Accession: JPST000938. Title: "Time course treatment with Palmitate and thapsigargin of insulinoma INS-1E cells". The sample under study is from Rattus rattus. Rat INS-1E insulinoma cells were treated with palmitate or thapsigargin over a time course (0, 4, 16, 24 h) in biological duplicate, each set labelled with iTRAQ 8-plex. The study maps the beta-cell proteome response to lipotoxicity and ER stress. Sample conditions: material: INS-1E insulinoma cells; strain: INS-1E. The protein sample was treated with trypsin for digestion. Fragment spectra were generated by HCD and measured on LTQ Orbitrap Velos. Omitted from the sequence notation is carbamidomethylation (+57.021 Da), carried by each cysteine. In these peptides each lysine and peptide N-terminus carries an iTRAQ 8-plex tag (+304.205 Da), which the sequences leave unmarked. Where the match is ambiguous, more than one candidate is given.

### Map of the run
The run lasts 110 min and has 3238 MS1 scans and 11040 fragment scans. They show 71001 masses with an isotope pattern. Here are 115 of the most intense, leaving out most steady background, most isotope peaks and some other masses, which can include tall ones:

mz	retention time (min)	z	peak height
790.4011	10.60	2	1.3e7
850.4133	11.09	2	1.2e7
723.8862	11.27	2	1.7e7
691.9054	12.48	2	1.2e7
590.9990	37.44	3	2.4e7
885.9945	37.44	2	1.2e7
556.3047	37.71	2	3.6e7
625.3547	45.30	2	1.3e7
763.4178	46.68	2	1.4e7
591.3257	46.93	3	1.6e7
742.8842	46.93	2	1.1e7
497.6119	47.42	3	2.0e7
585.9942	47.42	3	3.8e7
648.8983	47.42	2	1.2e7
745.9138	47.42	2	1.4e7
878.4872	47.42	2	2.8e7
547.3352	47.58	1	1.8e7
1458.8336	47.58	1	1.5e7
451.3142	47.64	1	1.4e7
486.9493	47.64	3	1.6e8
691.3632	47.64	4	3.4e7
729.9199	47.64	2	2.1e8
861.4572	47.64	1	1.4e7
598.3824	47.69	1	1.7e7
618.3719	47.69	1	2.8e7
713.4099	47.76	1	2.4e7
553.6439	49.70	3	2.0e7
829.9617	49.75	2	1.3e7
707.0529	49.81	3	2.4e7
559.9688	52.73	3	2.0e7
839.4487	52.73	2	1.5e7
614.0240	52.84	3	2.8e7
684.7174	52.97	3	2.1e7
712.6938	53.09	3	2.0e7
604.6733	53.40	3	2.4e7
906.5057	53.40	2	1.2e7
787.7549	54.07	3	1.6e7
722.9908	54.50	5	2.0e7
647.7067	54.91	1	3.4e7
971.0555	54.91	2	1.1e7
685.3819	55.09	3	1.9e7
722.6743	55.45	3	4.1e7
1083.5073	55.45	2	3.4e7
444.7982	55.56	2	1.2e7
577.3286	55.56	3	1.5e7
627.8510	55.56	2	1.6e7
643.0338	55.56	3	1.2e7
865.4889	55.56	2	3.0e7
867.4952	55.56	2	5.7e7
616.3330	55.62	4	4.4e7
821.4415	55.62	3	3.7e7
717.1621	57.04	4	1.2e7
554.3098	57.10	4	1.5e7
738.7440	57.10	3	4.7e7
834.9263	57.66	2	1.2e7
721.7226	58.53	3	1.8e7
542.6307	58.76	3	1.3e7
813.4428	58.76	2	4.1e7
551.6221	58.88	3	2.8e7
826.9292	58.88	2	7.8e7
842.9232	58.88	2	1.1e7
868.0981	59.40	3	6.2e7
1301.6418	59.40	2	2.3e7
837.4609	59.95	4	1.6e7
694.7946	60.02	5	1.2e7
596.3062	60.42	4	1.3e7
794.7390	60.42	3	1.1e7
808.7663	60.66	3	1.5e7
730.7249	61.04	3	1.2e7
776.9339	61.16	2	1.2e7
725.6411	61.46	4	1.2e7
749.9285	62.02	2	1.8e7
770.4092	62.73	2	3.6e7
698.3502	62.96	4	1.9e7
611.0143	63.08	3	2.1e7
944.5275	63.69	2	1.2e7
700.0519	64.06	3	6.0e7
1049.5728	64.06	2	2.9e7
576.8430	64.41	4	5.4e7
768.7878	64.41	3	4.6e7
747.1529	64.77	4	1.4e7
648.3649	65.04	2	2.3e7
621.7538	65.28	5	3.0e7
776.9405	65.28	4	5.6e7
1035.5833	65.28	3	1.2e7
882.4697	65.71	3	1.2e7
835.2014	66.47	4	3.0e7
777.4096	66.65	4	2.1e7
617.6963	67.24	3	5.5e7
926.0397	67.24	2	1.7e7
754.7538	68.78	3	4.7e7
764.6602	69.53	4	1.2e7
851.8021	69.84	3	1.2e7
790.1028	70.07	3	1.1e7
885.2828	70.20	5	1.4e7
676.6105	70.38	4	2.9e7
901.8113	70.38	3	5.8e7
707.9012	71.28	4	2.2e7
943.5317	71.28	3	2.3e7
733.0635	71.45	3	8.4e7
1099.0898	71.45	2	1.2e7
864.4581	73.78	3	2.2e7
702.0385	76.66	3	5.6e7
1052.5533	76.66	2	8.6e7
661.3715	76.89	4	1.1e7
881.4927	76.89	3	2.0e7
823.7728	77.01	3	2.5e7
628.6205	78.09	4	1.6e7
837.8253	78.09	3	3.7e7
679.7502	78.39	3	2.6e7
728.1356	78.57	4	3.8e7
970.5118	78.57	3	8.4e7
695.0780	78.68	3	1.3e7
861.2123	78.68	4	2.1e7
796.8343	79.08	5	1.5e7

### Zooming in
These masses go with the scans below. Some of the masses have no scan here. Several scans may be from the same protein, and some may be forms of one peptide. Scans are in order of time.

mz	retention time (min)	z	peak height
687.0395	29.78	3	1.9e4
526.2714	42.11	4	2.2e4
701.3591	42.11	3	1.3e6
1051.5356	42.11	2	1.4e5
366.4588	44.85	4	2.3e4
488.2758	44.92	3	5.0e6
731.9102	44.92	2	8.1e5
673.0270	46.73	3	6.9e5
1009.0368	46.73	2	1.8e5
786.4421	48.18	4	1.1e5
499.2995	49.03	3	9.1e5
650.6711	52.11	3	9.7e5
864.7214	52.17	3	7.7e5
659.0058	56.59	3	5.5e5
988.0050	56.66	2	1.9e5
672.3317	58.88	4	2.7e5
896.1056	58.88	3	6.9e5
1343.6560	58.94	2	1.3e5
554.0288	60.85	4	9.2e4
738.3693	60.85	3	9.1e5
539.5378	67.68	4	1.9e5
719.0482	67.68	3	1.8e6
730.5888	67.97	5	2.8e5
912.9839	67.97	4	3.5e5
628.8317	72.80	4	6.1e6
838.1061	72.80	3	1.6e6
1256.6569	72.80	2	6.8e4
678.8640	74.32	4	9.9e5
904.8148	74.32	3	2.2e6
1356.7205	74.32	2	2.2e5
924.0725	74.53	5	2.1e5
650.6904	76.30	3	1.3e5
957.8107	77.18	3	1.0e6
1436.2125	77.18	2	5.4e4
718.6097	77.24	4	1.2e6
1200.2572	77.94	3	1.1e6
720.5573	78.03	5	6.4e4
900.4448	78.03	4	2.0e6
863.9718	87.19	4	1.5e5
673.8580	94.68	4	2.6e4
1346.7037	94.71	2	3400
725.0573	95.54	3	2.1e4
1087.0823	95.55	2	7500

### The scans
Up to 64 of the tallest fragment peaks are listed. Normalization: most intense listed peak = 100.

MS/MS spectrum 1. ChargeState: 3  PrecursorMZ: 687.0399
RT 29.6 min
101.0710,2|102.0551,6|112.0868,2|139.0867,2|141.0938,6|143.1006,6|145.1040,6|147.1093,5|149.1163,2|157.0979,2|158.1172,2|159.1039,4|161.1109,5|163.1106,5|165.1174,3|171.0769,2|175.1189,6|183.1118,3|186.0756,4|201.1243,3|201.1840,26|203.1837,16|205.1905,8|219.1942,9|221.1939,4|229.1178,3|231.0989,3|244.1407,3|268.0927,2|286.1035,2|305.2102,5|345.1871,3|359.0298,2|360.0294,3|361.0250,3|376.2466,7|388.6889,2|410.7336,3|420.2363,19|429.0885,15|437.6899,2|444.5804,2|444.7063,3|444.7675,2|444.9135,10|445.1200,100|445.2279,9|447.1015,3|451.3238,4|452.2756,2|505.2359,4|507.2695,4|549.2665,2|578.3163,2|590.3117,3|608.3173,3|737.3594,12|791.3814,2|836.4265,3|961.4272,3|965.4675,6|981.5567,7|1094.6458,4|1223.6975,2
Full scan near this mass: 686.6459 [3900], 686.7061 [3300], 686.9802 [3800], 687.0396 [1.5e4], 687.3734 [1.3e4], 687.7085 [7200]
Annotated peaks: y1 451.3238, y6 981.5567, y7 1094.6458, y8 1223.6975, b1 420.2363, b2 507.2695, b3 608.3173, b4 737.3594, b5 836.4265, b6 965.4675, b3-H2O 590.3117, imm(E) 102.0551, imm(R-NH3) 112.0868, whole tag 305.2102
Peptide call: DSTEVEISTGERK, 99%
Source protein: Dedicator of cytokinesis 7 (Dock7, A0A8I6ACL2, Rattus norvegicus)

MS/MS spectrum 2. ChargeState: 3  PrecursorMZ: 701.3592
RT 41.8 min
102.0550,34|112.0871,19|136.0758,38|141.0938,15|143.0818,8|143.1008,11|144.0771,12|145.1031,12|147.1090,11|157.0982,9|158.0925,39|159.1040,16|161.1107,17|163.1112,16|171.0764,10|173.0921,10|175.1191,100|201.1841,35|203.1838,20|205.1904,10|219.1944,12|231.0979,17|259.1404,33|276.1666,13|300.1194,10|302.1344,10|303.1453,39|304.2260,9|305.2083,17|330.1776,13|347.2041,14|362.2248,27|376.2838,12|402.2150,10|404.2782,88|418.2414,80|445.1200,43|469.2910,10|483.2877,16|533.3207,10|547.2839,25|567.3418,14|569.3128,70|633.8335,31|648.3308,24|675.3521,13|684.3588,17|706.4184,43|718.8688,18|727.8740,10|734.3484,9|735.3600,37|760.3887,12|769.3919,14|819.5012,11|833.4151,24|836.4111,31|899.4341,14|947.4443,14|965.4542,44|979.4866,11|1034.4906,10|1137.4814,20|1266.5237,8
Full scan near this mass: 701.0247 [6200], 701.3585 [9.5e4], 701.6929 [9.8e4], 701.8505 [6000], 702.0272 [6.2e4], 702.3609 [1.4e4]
Annotated peaks: y1 175.1191, y2 276.1666, y3 347.2041, y4 418.2414, y5 547.2839, y6 648.3308, y7 735.3600, y8 836.4111, y9 965.4542, y12 1266.5237, b1 404.2782, b2 567.3418, b3++ 362.2248, b5++ 483.2877, b7++ 569.3128, b8++ 633.8335, b9++ 684.3588, b10++ 727.8740, y1-NH3 158.0925, y2-NH3 259.1404, y3-NH3 330.1776, y9-H2O 947.4443, b3-NH3 706.4184, b4-NH3 819.5012, b9-H2O++ 675.3521, b10-H2O++ 718.8688, b11-H2O++ 769.3919, a1 376.2838, internal AA 143.0818, internal AT 173.0921, internal ET 231.0979, internal TEA 302.1344, imm(E) 102.0550, imm(R-NH3) 112.0871, imm(Y) 136.0758, whole tag 305.2083
Peptide call: VYRIEGDETSTEAATR, 99%
Source protein: RNA polymerase II, I and III subunit H (Polr2h, A0ABK0LLB2, Rattus norvegicus)

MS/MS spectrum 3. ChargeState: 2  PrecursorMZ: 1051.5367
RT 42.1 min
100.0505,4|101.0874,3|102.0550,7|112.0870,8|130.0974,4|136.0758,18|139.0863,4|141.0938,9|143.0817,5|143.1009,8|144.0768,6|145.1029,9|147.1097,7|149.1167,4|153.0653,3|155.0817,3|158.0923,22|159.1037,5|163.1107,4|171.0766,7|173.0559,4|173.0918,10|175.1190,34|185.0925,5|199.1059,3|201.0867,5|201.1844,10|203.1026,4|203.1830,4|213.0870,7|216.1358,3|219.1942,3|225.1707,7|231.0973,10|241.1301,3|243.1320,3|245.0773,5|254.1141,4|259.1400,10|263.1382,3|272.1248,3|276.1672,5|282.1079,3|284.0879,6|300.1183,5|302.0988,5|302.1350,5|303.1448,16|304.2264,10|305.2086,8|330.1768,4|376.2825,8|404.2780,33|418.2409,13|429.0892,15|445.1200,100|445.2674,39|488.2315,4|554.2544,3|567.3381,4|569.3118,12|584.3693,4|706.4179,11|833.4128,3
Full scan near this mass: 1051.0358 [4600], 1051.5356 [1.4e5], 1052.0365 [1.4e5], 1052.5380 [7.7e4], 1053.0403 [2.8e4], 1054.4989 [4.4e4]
Same neutral mass as scan 2, at another charge and at about the same time. Recurring here: that scan's b1, b2, y1, y2 and y4.
Annotated peaks: y1 175.1190, y2 276.1672, y4 418.2409, b1 404.2780, b2 567.3381, y1-NH3 158.0923, y2-NH3 259.1400, y3-NH3 330.1768, b3-NH3 706.4179, a1 376.2825, internal EAA-H2O 254.1141, internal EAA 272.1248, internal EGD-H2O 284.0879, internal EGD 302.0988, internal TEA 302.1350, imm(E) 102.0550, imm(R-NH3) 112.0870, imm(Y) 136.0758, whole tag 305.2086
Peptide call: VYRIEGDETSTEAATR, 90%
Source protein: RNA polymerase II, I and III subunit H (Polr2h, A0ABK0LLB2, Rattus norvegicus)

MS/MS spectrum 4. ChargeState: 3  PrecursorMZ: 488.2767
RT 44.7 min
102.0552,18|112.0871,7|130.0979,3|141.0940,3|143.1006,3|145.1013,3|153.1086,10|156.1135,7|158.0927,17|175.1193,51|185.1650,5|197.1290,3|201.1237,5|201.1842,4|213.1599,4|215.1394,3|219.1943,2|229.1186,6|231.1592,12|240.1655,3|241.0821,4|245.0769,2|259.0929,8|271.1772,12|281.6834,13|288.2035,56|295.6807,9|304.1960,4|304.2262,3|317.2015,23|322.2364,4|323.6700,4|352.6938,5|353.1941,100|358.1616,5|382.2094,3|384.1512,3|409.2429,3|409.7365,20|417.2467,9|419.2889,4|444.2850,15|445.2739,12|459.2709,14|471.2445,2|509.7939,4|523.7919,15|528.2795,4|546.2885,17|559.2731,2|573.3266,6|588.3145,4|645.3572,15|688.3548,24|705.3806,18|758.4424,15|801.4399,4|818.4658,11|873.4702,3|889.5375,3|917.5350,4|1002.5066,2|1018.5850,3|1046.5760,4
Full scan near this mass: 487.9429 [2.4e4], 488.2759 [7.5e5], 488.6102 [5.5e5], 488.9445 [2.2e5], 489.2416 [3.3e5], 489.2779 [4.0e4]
Annotated peaks: y1 175.1193, y2 288.2035, y3 417.2467, y4 546.2885, y5 645.3572, y6 758.4424, y7 873.4702, y8 1002.5066, b1++ 231.1592, b2++ 295.6807, b3 705.3806, b3++ 353.1941, b4 818.4658, b4++ 409.7365, b5 917.5350, b5++ 459.2709, b6 1046.5760, b6++ 523.7919, b7++ 588.3145, y1-NH3 158.0927, y2-NH3 271.1772, y4-H2O 528.2795, b2-NH3 573.3266, b3-NH3 688.3548, b4-NH3 801.4399, a5 889.5375, a6 1018.5850, internal LV-CO 185.1650, internal DL-CO 201.1237, internal LV 213.1599, internal DL 229.1186, internal EE-H2O 241.0821, internal ED 245.0769, internal EE 259.0929, internal EDL 358.1616, internal LVEE 471.2445, imm(E) 102.0552, imm(R-NH3) 112.0871
Peptide call: REDLVEEIR, 99%
Source protein: Histidine--tRNA ligase, cytoplasmic (Hars1, Q4QQV4, Rattus norvegicus)

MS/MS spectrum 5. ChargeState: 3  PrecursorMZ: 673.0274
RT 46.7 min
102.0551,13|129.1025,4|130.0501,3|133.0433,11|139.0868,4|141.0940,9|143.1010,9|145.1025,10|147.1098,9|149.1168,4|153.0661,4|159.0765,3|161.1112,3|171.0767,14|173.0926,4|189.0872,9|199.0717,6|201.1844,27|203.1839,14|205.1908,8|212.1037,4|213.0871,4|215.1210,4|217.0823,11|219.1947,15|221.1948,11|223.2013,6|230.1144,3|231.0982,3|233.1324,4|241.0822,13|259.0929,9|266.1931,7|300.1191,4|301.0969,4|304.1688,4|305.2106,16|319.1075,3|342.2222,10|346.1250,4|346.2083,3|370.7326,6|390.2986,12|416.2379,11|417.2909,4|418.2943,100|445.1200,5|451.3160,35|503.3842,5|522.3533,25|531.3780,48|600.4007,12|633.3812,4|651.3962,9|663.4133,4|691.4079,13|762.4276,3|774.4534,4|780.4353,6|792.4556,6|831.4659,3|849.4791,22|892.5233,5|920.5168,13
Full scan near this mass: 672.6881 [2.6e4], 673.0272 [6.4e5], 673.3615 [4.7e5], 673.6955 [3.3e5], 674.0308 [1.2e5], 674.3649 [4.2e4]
Annotated peaks: y1 451.3160, y2 522.3533, y3 651.3962, y4 780.4353, b1 418.2943, b2 531.3780, b3 691.4079, b4 792.4556, b5 849.4791, b6 920.5168, y3-H2O 633.3812, y4-H2O 762.4276, b5-H2O 831.4659, a1 390.2986, a2 503.3842, a3 663.4133, a6 892.5233, internal TG 159.0765, internal TS-H2O 171.0767, internal AT 173.0926, internal TS 189.0872, internal SE-H2O 199.0717, internal TGA-H2O 212.1037, internal SE 217.0823, internal TGA 230.1144, internal EE-CO 231.0982, internal EE-H2O 241.0822, internal EE 259.0929, internal CTG-H2O 301.0969, internal CTG 319.1075, internal SEE 346.1250, imm(E) 102.0551, imm(C(cam)) 133.0433, whole tag 305.2106
Peptide call: IICTGATSEEEAK, 99%
Source protein: TATA box-binding protein-like 1 (rCG_41948, A6JUP5, Rattus norvegicus)

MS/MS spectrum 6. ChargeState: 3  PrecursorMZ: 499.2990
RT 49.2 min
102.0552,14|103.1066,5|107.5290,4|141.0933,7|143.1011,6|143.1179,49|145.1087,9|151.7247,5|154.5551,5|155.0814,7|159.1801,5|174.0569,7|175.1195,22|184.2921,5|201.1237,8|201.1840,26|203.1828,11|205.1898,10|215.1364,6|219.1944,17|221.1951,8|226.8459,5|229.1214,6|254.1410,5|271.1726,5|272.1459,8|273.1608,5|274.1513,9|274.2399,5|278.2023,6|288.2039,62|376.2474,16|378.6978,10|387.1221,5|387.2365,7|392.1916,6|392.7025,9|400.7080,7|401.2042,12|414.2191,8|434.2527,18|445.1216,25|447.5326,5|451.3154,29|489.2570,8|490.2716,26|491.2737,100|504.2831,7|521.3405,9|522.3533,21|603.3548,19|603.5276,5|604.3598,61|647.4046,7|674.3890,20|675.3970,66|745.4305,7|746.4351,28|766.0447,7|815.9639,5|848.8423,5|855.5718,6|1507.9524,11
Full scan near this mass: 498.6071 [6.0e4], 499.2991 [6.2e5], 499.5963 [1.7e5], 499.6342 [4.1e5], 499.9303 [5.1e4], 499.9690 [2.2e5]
Annotated peaks: -
Peptide call: unidentified

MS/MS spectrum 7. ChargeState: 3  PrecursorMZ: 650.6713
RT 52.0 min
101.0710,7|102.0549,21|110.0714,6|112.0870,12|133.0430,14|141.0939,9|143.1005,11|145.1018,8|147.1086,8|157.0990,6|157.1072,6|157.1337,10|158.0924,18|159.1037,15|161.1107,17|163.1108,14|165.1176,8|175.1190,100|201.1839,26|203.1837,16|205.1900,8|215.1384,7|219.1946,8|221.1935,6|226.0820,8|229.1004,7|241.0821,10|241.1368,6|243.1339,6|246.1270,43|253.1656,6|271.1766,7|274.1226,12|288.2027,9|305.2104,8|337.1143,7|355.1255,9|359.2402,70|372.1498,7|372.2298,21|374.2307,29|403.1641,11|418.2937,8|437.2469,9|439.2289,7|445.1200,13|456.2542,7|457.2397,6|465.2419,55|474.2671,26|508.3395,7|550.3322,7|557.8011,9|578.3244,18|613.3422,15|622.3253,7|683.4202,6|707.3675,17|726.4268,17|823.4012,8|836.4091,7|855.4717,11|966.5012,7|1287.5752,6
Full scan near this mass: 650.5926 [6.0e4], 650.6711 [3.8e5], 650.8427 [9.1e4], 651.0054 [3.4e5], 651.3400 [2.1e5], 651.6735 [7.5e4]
Annotated peaks: y1 175.1190, y2 288.2027, y3 359.2402, y4 474.2671, y6++ 372.2298, y9++ 557.8011, y10++ 622.3253, b1 465.2419, b2 578.3244, b3 707.3675, b4 836.4091, y1-H2O 157.1072, y1-NH3 158.0924, y2-NH3 271.1766, y4-H2O 456.2542, y4-NH3 457.2397, y5-NH3 613.3422, y6-NH3 726.4268, y7-NH3 855.4717, b11-NH3++ 823.4012, a1 437.2469, a2 550.3322, internal LE-CO 215.1384, internal LE 243.1339, internal ENQ 372.1498, imm(Q) 101.0710, imm(E) 102.0549, imm(R-NH3) 112.0870, imm(C(cam)) 133.0430, whole tag 305.2104
Peptide call: CLEENQELRDAIR, 99%
Source protein: NF-kappa-B essential modulator (Ikbkg, Q6TMG5, Rattus norvegicus)

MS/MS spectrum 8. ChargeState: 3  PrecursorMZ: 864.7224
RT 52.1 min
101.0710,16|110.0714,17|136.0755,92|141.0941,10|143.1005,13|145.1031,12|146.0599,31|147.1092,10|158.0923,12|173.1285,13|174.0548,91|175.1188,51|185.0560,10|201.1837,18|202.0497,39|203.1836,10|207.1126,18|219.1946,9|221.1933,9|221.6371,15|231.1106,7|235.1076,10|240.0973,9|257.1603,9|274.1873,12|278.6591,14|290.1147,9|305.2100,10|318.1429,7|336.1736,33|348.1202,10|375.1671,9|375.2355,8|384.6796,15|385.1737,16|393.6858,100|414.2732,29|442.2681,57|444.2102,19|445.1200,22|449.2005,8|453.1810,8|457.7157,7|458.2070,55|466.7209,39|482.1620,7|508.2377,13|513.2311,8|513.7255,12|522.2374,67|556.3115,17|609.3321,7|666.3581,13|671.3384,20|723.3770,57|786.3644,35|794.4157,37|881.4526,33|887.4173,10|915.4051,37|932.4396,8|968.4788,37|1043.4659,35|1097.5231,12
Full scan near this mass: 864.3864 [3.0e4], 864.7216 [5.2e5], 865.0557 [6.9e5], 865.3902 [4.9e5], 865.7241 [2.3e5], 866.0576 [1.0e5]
Annotated peaks: -
Peptide call: no confident match

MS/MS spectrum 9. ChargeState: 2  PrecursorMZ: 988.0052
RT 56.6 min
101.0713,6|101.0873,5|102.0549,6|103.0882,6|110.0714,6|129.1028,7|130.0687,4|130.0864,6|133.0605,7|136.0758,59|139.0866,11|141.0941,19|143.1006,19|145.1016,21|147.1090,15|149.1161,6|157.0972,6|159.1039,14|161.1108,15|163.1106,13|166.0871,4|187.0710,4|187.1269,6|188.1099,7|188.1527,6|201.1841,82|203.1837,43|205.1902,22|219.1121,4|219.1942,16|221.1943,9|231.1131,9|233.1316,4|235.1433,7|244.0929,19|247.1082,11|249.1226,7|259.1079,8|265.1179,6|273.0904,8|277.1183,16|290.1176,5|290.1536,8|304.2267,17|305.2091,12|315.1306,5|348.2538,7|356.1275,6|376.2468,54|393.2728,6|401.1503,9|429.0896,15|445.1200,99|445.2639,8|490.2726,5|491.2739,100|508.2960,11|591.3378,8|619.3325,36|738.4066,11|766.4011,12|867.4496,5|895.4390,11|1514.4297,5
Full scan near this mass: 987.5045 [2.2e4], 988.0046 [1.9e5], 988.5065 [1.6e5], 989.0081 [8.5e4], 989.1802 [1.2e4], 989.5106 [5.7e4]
Annotated peaks: b1 376.2468, b2 491.2739, b3 619.3325, b4 766.4011, b5 895.4390, a1 348.2538, a3 591.3378, a4 738.4066, a5 867.4496, imm(Q) 101.0713, imm(E) 102.0549, imm(Y) 136.0758, whole tag 305.2091
Peptide call: ADQFEYVM(ox)YGK, 98%
Source protein: RNA polymerase II, I and III subunit H (Polr2h, A0ABK0LLB2, Rattus norvegicus)

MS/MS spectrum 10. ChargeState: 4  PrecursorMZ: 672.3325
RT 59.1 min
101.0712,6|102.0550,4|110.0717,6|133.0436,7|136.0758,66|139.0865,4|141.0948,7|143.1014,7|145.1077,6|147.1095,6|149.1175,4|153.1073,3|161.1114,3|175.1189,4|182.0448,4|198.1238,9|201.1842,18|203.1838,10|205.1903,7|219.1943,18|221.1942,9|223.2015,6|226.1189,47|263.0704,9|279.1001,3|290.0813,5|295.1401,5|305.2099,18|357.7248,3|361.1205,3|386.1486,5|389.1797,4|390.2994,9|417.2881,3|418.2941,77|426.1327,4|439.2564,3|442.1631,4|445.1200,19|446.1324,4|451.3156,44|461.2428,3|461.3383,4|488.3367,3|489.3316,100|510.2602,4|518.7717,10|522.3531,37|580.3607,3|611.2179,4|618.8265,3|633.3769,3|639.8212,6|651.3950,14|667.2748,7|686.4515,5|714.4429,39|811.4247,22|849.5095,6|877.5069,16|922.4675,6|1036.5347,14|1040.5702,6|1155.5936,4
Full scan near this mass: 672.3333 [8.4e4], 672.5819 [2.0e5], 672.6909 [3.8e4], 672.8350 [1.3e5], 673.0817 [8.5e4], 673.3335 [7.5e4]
Annotated peaks: y1 451.3156, y2 522.3531, y3 651.3950, y4 811.4247, y6 1036.5347, y6++ 518.7717, b1 418.2941, b2 489.3316, b4 714.4429, b5 877.5069, b6 1040.5702, b7 1155.5936, y3-H2O 633.3769, y5-H2O++ 461.2428, y6-NH3++ 510.2602, a1 390.2994, a2 461.3383, a4 686.4515, a5 849.5095, internal PQ-CO 198.1238, internal PQ 226.1189, internal DM(ox) 263.0704, internal YD 279.1001, internal CE 290.0813, internal CEA 361.1205, internal PQC 386.1486, internal PQY 389.1797, internal YDM(ox) 426.1327, internal YYD 442.1631, internal PQYYD 667.2748, imm(Q) 101.0712, imm(E) 102.0550, imm(C(cam)) 133.0436, imm(Y) 136.0758, whole tag 305.2099
Peptide call: IAPQYYDM(ox)SNFPQCEAK, 99%
Source protein: RNA helicase (Dhx15, D3ZD97, Rattus norvegicus)

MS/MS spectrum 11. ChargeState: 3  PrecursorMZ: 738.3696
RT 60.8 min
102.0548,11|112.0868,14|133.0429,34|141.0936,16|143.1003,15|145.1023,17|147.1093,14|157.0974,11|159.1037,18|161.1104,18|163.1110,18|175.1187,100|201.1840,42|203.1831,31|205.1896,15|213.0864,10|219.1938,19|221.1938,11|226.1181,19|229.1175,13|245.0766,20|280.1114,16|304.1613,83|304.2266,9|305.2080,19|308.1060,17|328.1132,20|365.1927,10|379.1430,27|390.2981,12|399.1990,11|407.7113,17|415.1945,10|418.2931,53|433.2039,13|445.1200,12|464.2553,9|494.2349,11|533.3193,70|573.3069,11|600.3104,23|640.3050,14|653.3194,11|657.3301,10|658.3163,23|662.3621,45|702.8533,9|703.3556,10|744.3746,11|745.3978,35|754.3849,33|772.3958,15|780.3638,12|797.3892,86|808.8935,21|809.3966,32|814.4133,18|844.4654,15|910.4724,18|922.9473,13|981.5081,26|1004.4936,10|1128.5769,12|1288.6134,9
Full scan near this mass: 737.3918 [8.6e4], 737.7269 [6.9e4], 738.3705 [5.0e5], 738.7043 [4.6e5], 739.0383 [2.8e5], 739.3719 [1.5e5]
Annotated peaks: y1 175.1187, y2 304.1613, y3 433.2039, y6 814.4133, y6++ 407.7113, y7++ 464.2553, y9++ 573.3069, y10++ 653.3194, y11++ 702.8533, b1 418.2931, b2 533.3193, b3 662.3621, b4 809.3966, y3-H2O 415.1945, y6-NH3 797.3892, y6-NH3++ 399.1990, y7-NH3 910.4724, y8-NH3 981.5081, y9-NH3 1128.5769, y10-NH3 1288.6134, b4-CH4SO 745.3978, b5-CH4SO 844.4654, b6-CH4SO 1004.4936, a1 390.2981, internal PQ 226.1181, internal DE 245.0766, internal CF-CO 280.1114, internal CF 308.1060, internal CFA 379.1430, internal PQREE 640.3050, imm(E) 102.0548, imm(R-NH3) 112.0868, imm(C(cam)) 133.0429, whole tag 305.2080, y11++ isotope 703.3556
Peptide call: IDEM(ox)VCFALPQREER, 99%
Source protein: ATPase family AAA domain-containing protein 3A (Atad3a, Q3KRE0, Rattus norvegicus)

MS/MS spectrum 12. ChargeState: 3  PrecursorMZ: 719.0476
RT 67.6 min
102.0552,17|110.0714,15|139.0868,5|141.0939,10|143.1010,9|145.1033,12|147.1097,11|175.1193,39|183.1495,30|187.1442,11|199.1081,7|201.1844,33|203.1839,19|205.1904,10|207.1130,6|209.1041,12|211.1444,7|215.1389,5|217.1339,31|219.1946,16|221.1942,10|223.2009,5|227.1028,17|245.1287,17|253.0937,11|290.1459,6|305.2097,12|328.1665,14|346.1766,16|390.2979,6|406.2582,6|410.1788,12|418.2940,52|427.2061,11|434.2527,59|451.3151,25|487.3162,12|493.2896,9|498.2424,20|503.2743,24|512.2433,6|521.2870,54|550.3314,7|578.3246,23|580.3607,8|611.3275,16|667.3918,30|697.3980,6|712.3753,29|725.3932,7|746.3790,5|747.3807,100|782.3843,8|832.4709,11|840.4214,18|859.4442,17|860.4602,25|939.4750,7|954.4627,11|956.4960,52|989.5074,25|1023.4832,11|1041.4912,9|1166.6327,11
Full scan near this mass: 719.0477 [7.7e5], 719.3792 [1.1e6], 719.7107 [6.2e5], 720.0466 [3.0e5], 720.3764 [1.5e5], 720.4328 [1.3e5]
Annotated peaks: y1 175.1193, y2 290.1459, y3 427.2061, y4 498.2424, y5 611.3275, y6 712.3753, y7 859.4442, y8 956.4960, y10 1166.6327, b1 434.2527, b2 521.2870, b4 747.3807, b5 860.4602, b6 989.5074, y3-NH3 410.1788, y8-NH3 939.4750, b2-H2O 503.2743, a1 406.2582, a2 493.2896, a5 832.4709, internal PL-CO 183.1495, internal TL-CO 187.1442, internal PE-CO 199.1081, internal AH 209.1041, internal PL 211.1444, internal TL 215.1389, internal PF-CO 217.1339, internal PE 227.1028, internal PF 245.1287, internal HD 253.0937, internal PFT-H2O 328.1665, internal PFT 346.1766, imm(E) 102.0552, imm(H) 110.0714, whole tag 305.2097
Peptide call: ESPEIEPLPFTLAHDR, 99%
Source protein: Dual E2 ubiquitin-conjugating enzyme/E3 ubiquitin-protein ligase BIRC6 (Birc6, A0A0G2JZ53, Rattus norvegicus)

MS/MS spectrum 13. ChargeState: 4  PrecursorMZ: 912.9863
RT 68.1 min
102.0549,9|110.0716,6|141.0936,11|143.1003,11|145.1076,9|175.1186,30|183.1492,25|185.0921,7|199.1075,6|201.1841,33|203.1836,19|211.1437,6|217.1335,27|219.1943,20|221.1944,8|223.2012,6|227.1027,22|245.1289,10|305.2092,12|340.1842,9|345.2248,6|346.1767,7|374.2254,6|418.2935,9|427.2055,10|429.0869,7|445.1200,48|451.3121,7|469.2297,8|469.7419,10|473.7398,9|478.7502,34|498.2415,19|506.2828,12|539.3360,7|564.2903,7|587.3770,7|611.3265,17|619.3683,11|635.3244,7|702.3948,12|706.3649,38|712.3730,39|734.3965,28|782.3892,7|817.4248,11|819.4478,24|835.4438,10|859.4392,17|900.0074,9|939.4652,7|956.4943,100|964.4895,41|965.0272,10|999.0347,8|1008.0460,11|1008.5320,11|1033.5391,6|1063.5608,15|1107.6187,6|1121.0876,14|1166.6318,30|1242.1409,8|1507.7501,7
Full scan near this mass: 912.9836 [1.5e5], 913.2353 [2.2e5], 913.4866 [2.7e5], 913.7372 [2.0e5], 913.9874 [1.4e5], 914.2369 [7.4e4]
Compared with scan 12, the neutral mass is about 1493.80 Da heavier. Shared peaks include that scan's y1, y3, y4, y5, y6, y7, y8 and y10.
Annotated peaks: y1 175.1186, y3 427.2055, y4 498.2415, y5 611.3265, y6 712.3730, y7 859.4392, y8 956.4943, y8++ 478.7502, y10 1166.6318, b2 506.2828, b3 619.3683, b4 734.3965, b5 835.4438, b6 964.4895, b7 1063.5608, b11++ 900.0074, b13++ 1008.0460, b15++ 1121.0876, b17++ 1242.1409, y8-NH3 939.4652, y8-H2O++ 469.7419, b5-H2O 817.4248, b13-H2O++ 999.0347, internal PL-CO 183.1492, internal SP 185.0921, internal PE-CO 199.1075, internal PL 211.1437, internal PF-CO 217.1335, internal PE 227.1027, internal PF 245.1289, internal PEI 340.1842, internal PFT 346.1767, internal PEIE 469.2297, imm(E) 102.0549, imm(H) 110.0716, whole tag 305.2092, b13++ isotope 1008.5320
Peptide call: SNLDTEVTTTKESPEIEPLPFTLAHDR, 99%
Source protein: Dual E2 ubiquitin-conjugating enzyme/E3 ubiquitin-protein ligase BIRC6 (Birc6, A0A0G2JZ53, Rattus norvegicus)

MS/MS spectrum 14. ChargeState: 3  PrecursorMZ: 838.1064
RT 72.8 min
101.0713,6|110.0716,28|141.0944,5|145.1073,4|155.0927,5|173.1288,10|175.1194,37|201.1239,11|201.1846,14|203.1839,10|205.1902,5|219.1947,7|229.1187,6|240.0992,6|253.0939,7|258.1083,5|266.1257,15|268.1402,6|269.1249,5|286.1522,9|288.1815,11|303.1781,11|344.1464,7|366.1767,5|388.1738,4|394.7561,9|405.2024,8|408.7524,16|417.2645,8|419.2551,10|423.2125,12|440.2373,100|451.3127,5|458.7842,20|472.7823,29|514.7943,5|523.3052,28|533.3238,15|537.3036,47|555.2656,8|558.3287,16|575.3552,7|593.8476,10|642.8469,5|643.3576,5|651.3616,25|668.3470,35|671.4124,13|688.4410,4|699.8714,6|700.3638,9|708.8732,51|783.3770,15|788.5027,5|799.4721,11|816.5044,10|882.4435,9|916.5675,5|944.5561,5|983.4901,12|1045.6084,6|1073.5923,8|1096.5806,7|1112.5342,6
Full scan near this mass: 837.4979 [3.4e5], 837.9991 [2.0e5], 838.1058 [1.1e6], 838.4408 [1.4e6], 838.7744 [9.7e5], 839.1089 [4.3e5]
Annotated peaks: y1 175.1194, y2 303.1781, y3 440.2373, y4 555.2656, y5 668.3470, y6 783.3770, y7 882.4435, y8 983.4901, y9 1096.5806, b1 419.2551, b2 575.3552, b2++ 288.1815, b3 688.4410, b4 816.5044, b4++ 408.7524, b5 944.5561, b5++ 472.7823, b6 1073.5923, b6++ 537.3036, b7++ 593.8476, b8++ 651.3616, b9++ 708.8732, y2-NH3 286.1522, y3-NH3 423.2125, b2-NH3 558.3287, b3-NH3 671.4124, b4-NH3 799.4721, b8-NH3++ 642.8469, b9-H2O++ 699.8714, b9-NH3++ 700.3638, a4 788.5027, a5 916.5675, a6 1045.6084, internal TV-CO 173.1288, internal TV 201.1239, internal LD 229.1187, internal QE-H2O 240.0992, internal DH 253.0939, internal QE 258.1083, internal HQ 266.1257, internal LDD 344.1464, internal LDH 366.1767, imm(Q) 101.0713, imm(H) 110.0716, b8-NH3++ isotope 643.3576
Peptide call: NRLQQELDDLTVDLDHQR, 99%
Source protein: Myosin-10 (Myh10, Q9JLT0, Rattus norvegicus)

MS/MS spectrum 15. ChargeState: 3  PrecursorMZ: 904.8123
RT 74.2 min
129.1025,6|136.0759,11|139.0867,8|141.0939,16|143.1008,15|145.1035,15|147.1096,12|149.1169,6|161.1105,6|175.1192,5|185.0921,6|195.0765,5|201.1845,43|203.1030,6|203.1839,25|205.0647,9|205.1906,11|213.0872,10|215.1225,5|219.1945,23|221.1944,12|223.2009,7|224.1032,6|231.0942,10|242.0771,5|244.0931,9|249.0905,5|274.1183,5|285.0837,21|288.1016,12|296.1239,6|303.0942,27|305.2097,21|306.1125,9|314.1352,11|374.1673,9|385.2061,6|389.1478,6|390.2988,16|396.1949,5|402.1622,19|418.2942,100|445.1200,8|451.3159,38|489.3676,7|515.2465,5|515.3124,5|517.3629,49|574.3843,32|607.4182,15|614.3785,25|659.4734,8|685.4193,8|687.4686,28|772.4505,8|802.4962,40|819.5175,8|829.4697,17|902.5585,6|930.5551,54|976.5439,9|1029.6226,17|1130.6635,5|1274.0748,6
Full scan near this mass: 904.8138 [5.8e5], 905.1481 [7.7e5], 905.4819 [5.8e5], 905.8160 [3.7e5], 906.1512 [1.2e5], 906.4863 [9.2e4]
Annotated peaks: y1 451.3159, y2 614.3785, y3 685.4193, y4 772.4505, y5 829.4697, y6 976.5439, b1 418.2942, b2 517.3629, b3 574.3843, b4 687.4686, b5 802.4962, b6 930.5551, b7 1029.6226, b8 1130.6635, a1 390.2988, a2 489.3676, a4 659.4734, a6 902.5585, internal TE-CO 203.1030, internal GM(ox) 205.0647, internal TE-H2O 213.0872, internal TE 231.0942, internal DQ 244.0931, internal M(ox)T 249.0905, internal TGM(ox)-H2O 288.1016, internal TGM(ox) 306.1125, internal VGLD 385.2061, imm(Y) 136.0759, whole tag 305.2097
Peptide call: IVGLDQVTGM(ox)TETAFGSAYK, 99%
Source protein: Myosin-10 (Myh10, Q9JLT0, Rattus norvegicus)

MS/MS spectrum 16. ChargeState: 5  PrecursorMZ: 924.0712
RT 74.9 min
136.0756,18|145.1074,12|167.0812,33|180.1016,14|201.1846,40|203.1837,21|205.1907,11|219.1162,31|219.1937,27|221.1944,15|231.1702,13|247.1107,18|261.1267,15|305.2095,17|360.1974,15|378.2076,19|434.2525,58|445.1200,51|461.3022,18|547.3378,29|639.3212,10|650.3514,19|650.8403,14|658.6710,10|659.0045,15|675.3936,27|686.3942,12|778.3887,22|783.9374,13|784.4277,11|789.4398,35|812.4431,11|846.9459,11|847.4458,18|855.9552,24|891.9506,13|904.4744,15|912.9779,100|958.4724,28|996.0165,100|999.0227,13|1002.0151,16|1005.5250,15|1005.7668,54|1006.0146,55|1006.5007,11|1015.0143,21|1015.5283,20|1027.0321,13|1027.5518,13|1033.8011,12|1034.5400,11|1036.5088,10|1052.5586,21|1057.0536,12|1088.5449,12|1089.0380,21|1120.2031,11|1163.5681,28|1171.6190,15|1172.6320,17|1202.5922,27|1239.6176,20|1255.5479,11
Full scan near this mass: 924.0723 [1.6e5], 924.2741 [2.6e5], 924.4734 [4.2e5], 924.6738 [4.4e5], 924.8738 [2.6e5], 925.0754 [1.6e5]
Annotated peaks: -
Peptide call: not identified

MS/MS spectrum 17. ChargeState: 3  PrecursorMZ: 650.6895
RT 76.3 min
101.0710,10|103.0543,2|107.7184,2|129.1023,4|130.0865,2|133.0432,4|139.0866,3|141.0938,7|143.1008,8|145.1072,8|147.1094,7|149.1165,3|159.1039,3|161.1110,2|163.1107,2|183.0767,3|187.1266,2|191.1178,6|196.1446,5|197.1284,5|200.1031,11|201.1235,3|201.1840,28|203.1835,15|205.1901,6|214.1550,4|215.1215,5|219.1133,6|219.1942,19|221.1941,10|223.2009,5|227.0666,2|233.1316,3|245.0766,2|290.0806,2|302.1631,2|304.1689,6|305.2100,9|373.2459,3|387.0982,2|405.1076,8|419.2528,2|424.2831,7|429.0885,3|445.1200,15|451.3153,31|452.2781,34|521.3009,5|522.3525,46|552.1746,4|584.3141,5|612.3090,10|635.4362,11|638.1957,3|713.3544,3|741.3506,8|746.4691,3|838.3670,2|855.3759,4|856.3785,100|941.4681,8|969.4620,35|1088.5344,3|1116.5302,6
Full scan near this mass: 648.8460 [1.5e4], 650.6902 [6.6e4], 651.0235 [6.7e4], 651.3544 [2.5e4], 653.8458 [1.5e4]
Annotated peaks: y1 451.3153, y2 522.3525, y3 635.4362, b1 452.2781, b2 612.3090, b3 741.3506, b4 856.3785, b5 969.4620, b6 1116.5302, y4-NH3 746.4691, b4-H2O 838.3670, a1 424.2831, a2 584.3141, a3 713.3544, a5 941.4681, a6 1088.5344, internal FA-CO 191.1178, internal AQ 200.1031, internal FA 219.1133, internal ED-H2O 227.0666, internal ED 245.0766, internal CE 290.0806, internal CED-H2O 387.0982, internal CED 405.1076, imm(Q) 101.0710, imm(C(cam)) 133.0432, whole tag 305.2100
Peptide call: FCEDLFAQIAK, 99%
Source protein: Kinesin-like protein KIF14 (Kif14, D3ZE01, Rattus norvegicus)

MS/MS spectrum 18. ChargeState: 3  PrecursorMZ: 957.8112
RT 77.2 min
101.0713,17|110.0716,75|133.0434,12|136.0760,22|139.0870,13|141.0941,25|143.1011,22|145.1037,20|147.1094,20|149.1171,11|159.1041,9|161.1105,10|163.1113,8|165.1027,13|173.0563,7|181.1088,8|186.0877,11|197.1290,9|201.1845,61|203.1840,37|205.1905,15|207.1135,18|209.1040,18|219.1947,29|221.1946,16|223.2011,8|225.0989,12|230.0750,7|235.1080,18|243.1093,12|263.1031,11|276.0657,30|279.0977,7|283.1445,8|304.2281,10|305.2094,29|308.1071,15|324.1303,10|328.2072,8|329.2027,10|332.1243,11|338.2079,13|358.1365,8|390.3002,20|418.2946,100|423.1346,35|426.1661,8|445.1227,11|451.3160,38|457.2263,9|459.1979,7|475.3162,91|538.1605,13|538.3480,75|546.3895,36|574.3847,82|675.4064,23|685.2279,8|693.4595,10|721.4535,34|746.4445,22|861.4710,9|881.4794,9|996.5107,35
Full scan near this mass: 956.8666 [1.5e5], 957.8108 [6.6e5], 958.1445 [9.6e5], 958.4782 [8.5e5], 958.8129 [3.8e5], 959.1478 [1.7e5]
Annotated peaks: y1 451.3160, y2 538.3480, y3 675.4064, y3++ 338.2079, y4 746.4445, y5 861.4710, b1 418.2946, b2 475.3162, b3 574.3847, b4 721.4535, b5 881.4794, b6 996.5107, y3-H2O++ 329.2027, a1 390.3002, a3 546.3895, a4 693.4595, internal DG 173.0563, internal AH-CO 181.1088, internal GQ 186.0877, internal SF-CO 207.1135, internal AH 209.1040, internal HS 225.0989, internal DGG 230.0750, internal SF 235.1080, internal GGQ 243.1093, internal DF 263.1031, internal CD 276.0657, internal YD 279.0977, internal FC 308.1071, internal DAH 324.1303, internal DGGQ 358.1365, internal FCD 423.1346, internal FYD 426.1661, internal CDFD 538.1605, imm(Q) 101.0713, imm(H) 110.0716, imm(C(cam)) 133.0434, imm(Y) 136.0760, whole tag 305.2094
Peptide call: IGVFCDFDGGQLSFYDAHSK, 99%
Source protein: Fibronectin type III and SPRY domain containing 1-like (Fsd1l, A0A0G2JZ60, Rattus norvegicus)

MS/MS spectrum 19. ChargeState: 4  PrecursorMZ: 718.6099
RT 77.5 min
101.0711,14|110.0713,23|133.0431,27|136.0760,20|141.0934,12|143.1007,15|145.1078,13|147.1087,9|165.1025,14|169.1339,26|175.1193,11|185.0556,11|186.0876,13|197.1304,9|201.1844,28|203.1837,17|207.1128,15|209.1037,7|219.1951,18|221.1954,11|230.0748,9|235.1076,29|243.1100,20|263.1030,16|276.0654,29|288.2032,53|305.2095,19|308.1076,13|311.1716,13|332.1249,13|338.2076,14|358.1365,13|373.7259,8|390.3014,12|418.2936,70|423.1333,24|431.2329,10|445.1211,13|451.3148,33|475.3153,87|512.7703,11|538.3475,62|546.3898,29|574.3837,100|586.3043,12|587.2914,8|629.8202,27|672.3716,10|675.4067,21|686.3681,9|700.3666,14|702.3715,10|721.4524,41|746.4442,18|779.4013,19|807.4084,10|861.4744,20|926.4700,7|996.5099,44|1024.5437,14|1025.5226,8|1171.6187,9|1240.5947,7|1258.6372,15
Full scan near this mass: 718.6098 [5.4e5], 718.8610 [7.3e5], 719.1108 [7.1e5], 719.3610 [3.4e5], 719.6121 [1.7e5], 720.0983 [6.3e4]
Same neutral mass as scan 18, at another charge and at about the same time. Shared peaks include that scan's b4, b6, y1, y2, y3, y3++, y4 and y5.
Annotated peaks: y1 451.3148, y2 538.3475, y3 675.4067, y3++ 338.2076, y4 746.4442, y4++ 373.7259, y5 861.4744, y5++ 431.2329, y6 1024.5437, y6++ 512.7703, y7++ 586.3043, y8++ 629.8202, y9++ 686.3681, y12++ 807.4084, b1 418.2936, b2 475.3153, b3 574.3837, b4 721.4524, b6 996.5099, b8-H2O 1240.5947, a1 390.3014, a3 546.3898, internal GQ 186.0876, internal SF-CO 207.1128, internal AH 209.1037, internal DGG 230.0748, internal SF 235.1076, internal GGQ 243.1100, internal DF 263.1030, internal CD 276.0654, internal FC 308.1076, internal DGGQ 358.1365, internal FCD 423.1333, imm(Q) 101.0711, imm(H) 110.0713, imm(C(cam)) 133.0431, imm(Y) 136.0760, whole tag 305.2095
Peptide call: IGVFCDFDGGQLSFYDAHSK, 99%
Source protein: Fibronectin type III and SPRY domain containing 1-like (Fsd1l, A0A0G2JZ60, Rattus norvegicus)

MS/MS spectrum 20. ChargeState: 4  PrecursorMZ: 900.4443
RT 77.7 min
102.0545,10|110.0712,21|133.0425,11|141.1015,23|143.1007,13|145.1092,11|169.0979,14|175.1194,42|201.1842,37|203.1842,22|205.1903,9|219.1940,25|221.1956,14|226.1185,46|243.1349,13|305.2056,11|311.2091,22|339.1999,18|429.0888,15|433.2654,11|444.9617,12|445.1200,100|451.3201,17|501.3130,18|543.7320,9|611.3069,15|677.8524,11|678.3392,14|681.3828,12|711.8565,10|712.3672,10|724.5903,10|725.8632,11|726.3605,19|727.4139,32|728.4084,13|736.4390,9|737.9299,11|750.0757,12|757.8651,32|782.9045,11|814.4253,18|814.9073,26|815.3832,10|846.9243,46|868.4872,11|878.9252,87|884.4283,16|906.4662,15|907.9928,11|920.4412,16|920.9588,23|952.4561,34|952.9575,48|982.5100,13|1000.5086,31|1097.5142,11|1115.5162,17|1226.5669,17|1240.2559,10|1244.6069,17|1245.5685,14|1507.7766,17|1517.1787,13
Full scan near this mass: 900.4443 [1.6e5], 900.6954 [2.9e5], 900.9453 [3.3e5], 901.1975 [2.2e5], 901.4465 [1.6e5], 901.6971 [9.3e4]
Annotated peaks: y1 175.1194, y5 501.3130, y7 727.4139, y8 814.4253, y10 1000.5086, y11 1115.5162, b1 433.2654, b3 736.4390, b9++ 677.8524, b10++ 757.8651, b12++ 878.9252, b13++ 952.4561, y10-H2O 982.5100, y11-H2O 1097.5142, y12-H2O 1226.5669, internal PAG 226.1185, internal PAGL 339.1999, imm(E) 102.0545, imm(C(cam)) 133.0425, y7 isotope 728.4084, b13++ isotope 952.9575
Peptide call: QFRPPM(ox)GGYCLEFPAGLIEDGESPEAAALR, 90%
Source protein: ADP-sugar pyrophosphatase (Nudt5, Q6AY63, Rattus norvegicus)

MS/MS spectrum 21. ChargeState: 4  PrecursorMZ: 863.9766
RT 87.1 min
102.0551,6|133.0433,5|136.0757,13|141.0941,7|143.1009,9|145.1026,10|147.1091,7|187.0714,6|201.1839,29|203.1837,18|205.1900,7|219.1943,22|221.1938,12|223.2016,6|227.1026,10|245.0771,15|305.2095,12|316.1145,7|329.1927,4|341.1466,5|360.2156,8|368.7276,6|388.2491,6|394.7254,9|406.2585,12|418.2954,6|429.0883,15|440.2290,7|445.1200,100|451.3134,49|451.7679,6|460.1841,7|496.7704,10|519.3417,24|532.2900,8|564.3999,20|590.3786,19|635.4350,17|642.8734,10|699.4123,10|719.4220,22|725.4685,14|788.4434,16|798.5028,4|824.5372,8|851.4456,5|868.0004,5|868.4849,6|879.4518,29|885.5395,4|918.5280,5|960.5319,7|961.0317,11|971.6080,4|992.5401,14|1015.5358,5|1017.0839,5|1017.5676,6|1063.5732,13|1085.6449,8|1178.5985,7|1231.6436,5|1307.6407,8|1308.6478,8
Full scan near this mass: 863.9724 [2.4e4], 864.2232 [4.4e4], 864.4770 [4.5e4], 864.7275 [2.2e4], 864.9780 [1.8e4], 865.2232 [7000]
Annotated peaks: y1 451.3134, y2 564.3999, y3 635.4350, y4 798.5028, y5 885.5395, y9 1231.6436, y11++ 868.0004, y13++ 960.5319, y14++ 1017.0839, b1 406.2585, b2 519.3417, b3 590.3786, b4 719.4220, b5 879.4518, b6 992.5401, b7 1063.5732, b8 1178.5985, b9 1307.6407, a5 851.4456, internal ADE 316.1145, internal CLAD 460.1841, imm(E) 102.0551, imm(C(cam)) 133.0433, imm(Y) 136.0757, whole tag 305.2095, y13++ isotope 961.0317, b9 isotope 1308.6478
Peptide call: TIAECLADELINAAKGSSN(deam)SYAIK, 70% or TIAECLADELINAAKGSSNSYAIK with an M+1 precursor, 15%
Source protein: Small ribosomal subunit protein uS7 (Rps5, F7FP79, Rattus norvegicus)

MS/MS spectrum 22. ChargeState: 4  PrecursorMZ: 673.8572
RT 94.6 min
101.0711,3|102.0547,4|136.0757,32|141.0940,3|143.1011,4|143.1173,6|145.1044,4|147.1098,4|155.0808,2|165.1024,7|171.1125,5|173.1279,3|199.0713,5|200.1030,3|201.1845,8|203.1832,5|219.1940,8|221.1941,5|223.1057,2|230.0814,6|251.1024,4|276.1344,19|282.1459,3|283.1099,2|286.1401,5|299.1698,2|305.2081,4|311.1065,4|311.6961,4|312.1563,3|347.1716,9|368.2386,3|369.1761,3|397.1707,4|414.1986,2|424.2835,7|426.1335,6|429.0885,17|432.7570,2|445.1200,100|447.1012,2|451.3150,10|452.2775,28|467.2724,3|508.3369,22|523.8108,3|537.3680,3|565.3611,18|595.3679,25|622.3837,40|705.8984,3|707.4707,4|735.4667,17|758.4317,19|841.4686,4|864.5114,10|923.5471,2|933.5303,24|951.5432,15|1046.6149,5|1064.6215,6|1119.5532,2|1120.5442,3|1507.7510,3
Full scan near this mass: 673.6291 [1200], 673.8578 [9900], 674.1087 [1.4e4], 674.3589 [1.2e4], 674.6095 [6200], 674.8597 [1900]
Annotated peaks: y1 451.3150, y2 508.3369, y3 595.3679, y4 758.4317, b1 452.2775, b2 565.3611, b3 622.3837, b4 735.4667, b5 864.5114, b6 951.5432, b7 1064.6215, y5-CH4SO 841.4686, y7-CH4SO 1119.5532, b6-H2O 933.5303, b7-H2O 1046.6149, a1 424.2835, a2 537.3680, a4 707.4707, a6 923.5471, internal IG-CO 143.1173, internal IG 171.1125, internal QA 200.1030, internal YS-CO 223.1057, internal YS 251.1024, internal FQ 276.1344, internal YM(ox)-CO 283.1099, internal AVD 286.1401, internal QAV 299.1698, internal YM(ox) 311.1065, internal FQA 347.1716, internal QAVD 414.1986, internal DYM(ox) 426.1335, imm(Q) 101.0711, imm(E) 102.0547, imm(Y) 136.0757, whole tag 305.2081, y7-CH4SO isotope 1120.5442
Peptide call: FIGLESIFQAVDYM(ox)YSGK, 99%
Source protein: 15-oxoprostaglandin 13-reductase (Ptgr3, D4A264, Rattus norvegicus)

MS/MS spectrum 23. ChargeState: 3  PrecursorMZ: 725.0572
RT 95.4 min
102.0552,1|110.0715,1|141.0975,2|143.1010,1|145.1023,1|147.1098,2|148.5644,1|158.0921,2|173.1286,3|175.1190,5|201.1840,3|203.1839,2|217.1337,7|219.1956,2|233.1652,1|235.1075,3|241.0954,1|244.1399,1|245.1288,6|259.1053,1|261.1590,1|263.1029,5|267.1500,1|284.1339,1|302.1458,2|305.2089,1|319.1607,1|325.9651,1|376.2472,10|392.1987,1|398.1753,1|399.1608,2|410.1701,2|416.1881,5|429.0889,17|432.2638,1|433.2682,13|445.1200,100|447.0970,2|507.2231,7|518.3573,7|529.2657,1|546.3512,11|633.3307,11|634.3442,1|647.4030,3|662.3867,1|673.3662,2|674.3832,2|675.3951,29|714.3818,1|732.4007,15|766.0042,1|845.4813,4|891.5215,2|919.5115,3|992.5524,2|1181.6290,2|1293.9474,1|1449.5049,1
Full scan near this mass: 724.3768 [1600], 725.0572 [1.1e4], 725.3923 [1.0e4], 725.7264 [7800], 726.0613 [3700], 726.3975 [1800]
Annotated peaks: y1 175.1190, y6 633.3307, y7 732.4007, y8 845.4813, y9 992.5524, b1 376.2472, b2 433.2682, b3 546.3512, b4 675.3951, b6 919.5115, b8 1181.6290, y1-NH3 158.0921, y2-H2O 244.1399, y2-NH3 245.1288, y3-NH3 302.1458, y4-NH3 416.1881, y5-NH3 529.2657, y7-H2O 714.3818, a3 518.3573, a4 647.4030, a6 891.5215, internal FI-CO 233.1652, internal FD-CO 235.1075, internal NGS-H2O 241.0954, internal NGS 259.1053, internal FI 261.1590, internal FD 263.1029, internal PFF 392.1987, internal FFD 410.1701, internal PFFD 507.2231, imm(E) 102.0552, whole tag 305.2089, y6 isotope 634.3442
Peptide call: AGLEPFFDFIVSINGSR, 99%
Source protein: Golgi reassembly stacking protein 2 (Gorasp2, A0A8I6A616, Rattus norvegicus)

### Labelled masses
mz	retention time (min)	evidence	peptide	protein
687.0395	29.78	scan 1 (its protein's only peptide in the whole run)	DSTEVEISTGERK	Dock7 (rests on one peptide)
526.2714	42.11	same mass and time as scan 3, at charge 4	VYRIEGDETSTEAATR	Polr2h
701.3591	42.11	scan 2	VYRIEGDETSTEAATR	Polr2h
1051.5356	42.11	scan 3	VYRIEGDETSTEAATR	Polr2h
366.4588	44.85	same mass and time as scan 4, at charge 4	REDLVEEIR	Hars1
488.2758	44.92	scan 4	REDLVEEIR	Hars1
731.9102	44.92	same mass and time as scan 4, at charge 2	REDLVEEIR	Hars1
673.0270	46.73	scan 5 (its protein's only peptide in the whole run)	IICTGATSEEEAK	TATA box-binding protein-like 1 (A6JUP5) (rests on one peptide)
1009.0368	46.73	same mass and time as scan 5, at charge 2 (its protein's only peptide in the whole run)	IICTGATSEEEAK	TATA box-binding protein-like 1 (A6JUP5) (rests on one peptide)
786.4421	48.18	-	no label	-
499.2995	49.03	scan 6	no label	-
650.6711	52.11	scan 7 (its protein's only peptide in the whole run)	CLEENQELRDAIR	Ikbkg (rests on one peptide)
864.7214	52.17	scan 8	no label	-
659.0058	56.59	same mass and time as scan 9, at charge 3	ADQFEYVM(ox)YGK	Polr2h
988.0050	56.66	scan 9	ADQFEYVM(ox)YGK	Polr2h
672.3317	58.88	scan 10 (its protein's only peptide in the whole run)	IAPQYYDM(ox)SNFPQCEAK	Dhx15 (rests on one peptide)
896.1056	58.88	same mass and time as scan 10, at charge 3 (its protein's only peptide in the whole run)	IAPQYYDM(ox)SNFPQCEAK	Dhx15 (rests on one peptide)
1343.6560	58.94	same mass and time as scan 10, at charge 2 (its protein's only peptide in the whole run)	IAPQYYDM(ox)SNFPQCEAK	Dhx15 (rests on one peptide)
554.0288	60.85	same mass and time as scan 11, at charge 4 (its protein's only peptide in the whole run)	IDEM(ox)VCFALPQREER	Atad3a (rests on one peptide)
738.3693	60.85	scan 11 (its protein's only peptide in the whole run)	IDEM(ox)VCFALPQREER	Atad3a (rests on one peptide)
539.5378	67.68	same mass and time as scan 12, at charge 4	ESPEIEPLPFTLAHDR	Birc6
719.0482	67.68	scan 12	ESPEIEPLPFTLAHDR	Birc6
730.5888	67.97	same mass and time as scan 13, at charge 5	SNLDTEVTTTKESPEIEPLPFTLAHDR	Birc6
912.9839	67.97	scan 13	SNLDTEVTTTKESPEIEPLPFTLAHDR	Birc6
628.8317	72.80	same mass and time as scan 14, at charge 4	NRLQQELDDLTVDLDHQR	Myh10
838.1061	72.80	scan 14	NRLQQELDDLTVDLDHQR	Myh10
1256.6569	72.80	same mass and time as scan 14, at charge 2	NRLQQELDDLTVDLDHQR	Myh10
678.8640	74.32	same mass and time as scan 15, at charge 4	IVGLDQVTGM(ox)TETAFGSAYK	Myh10
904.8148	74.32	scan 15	IVGLDQVTGM(ox)TETAFGSAYK	Myh10
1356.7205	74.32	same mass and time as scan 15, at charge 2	IVGLDQVTGM(ox)TETAFGSAYK	Myh10
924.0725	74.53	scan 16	no label	-
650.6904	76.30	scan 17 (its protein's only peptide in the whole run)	FCEDLFAQIAK	Kif14 (rests on one peptide)
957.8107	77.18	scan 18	IGVFCDFDGGQLSFYDAHSK	Fsd1l
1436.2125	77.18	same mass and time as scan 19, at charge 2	IGVFCDFDGGQLSFYDAHSK	Fsd1l
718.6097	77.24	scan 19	IGVFCDFDGGQLSFYDAHSK	Fsd1l
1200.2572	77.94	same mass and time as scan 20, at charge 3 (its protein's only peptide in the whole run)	QFRPPM(ox)GGYCLEFPAGLIEDGESPEAAALR	Nudt5 (rests on one peptide)
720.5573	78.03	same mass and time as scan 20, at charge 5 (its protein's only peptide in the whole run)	QFRPPM(ox)GGYCLEFPAGLIEDGESPEAAALR	Nudt5 (rests on one peptide)
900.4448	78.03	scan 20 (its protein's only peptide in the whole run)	QFRPPM(ox)GGYCLEFPAGLIEDGESPEAAALR	Nudt5 (rests on one peptide)
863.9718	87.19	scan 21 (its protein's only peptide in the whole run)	TIAECLADELINAAKGSSN(deam)SYAIK (uncertain)	Rps5 (rests on one peptide)
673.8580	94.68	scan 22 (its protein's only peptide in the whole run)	FIGLESIFQAVDYM(ox)YSGK	Ptgr3 (rests on one peptide)
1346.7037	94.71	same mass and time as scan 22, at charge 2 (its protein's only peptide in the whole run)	FIGLESIFQAVDYM(ox)YSGK	Ptgr3 (rests on one peptide)
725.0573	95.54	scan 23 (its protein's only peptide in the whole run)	AGLEPFFDFIVSINGSR	Gorasp2 (rests on one peptide)
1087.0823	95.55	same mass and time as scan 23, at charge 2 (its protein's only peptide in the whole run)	AGLEPFFDFIVSINGSR	Gorasp2 (rests on one peptide)

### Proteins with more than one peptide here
- Scans 2, 3 and 9: 2 peptides of RNA polymerase II, I and III subunit H (Polr2h, A0ABK0LLB2, Rattus norvegicus). These scans cover residues 85-111 of its 207 residues.
- Scans 12 and 13: 2 peptides of Dual E2 ubiquitin-conjugating enzyme/E3 ubiquitin-protein ligase BIRC6 (Birc6, A0A0G2JZ53, Rattus norvegicus). These scans cover residues 2391-2417 of its 4949 residues.
- Scans 14 and 15: 2 peptides of Myosin-10 (Myh10, Q9JLT0, Rattus norvegicus). These scans cover residues 625-644 and 1423-1440 of its 1976 residues.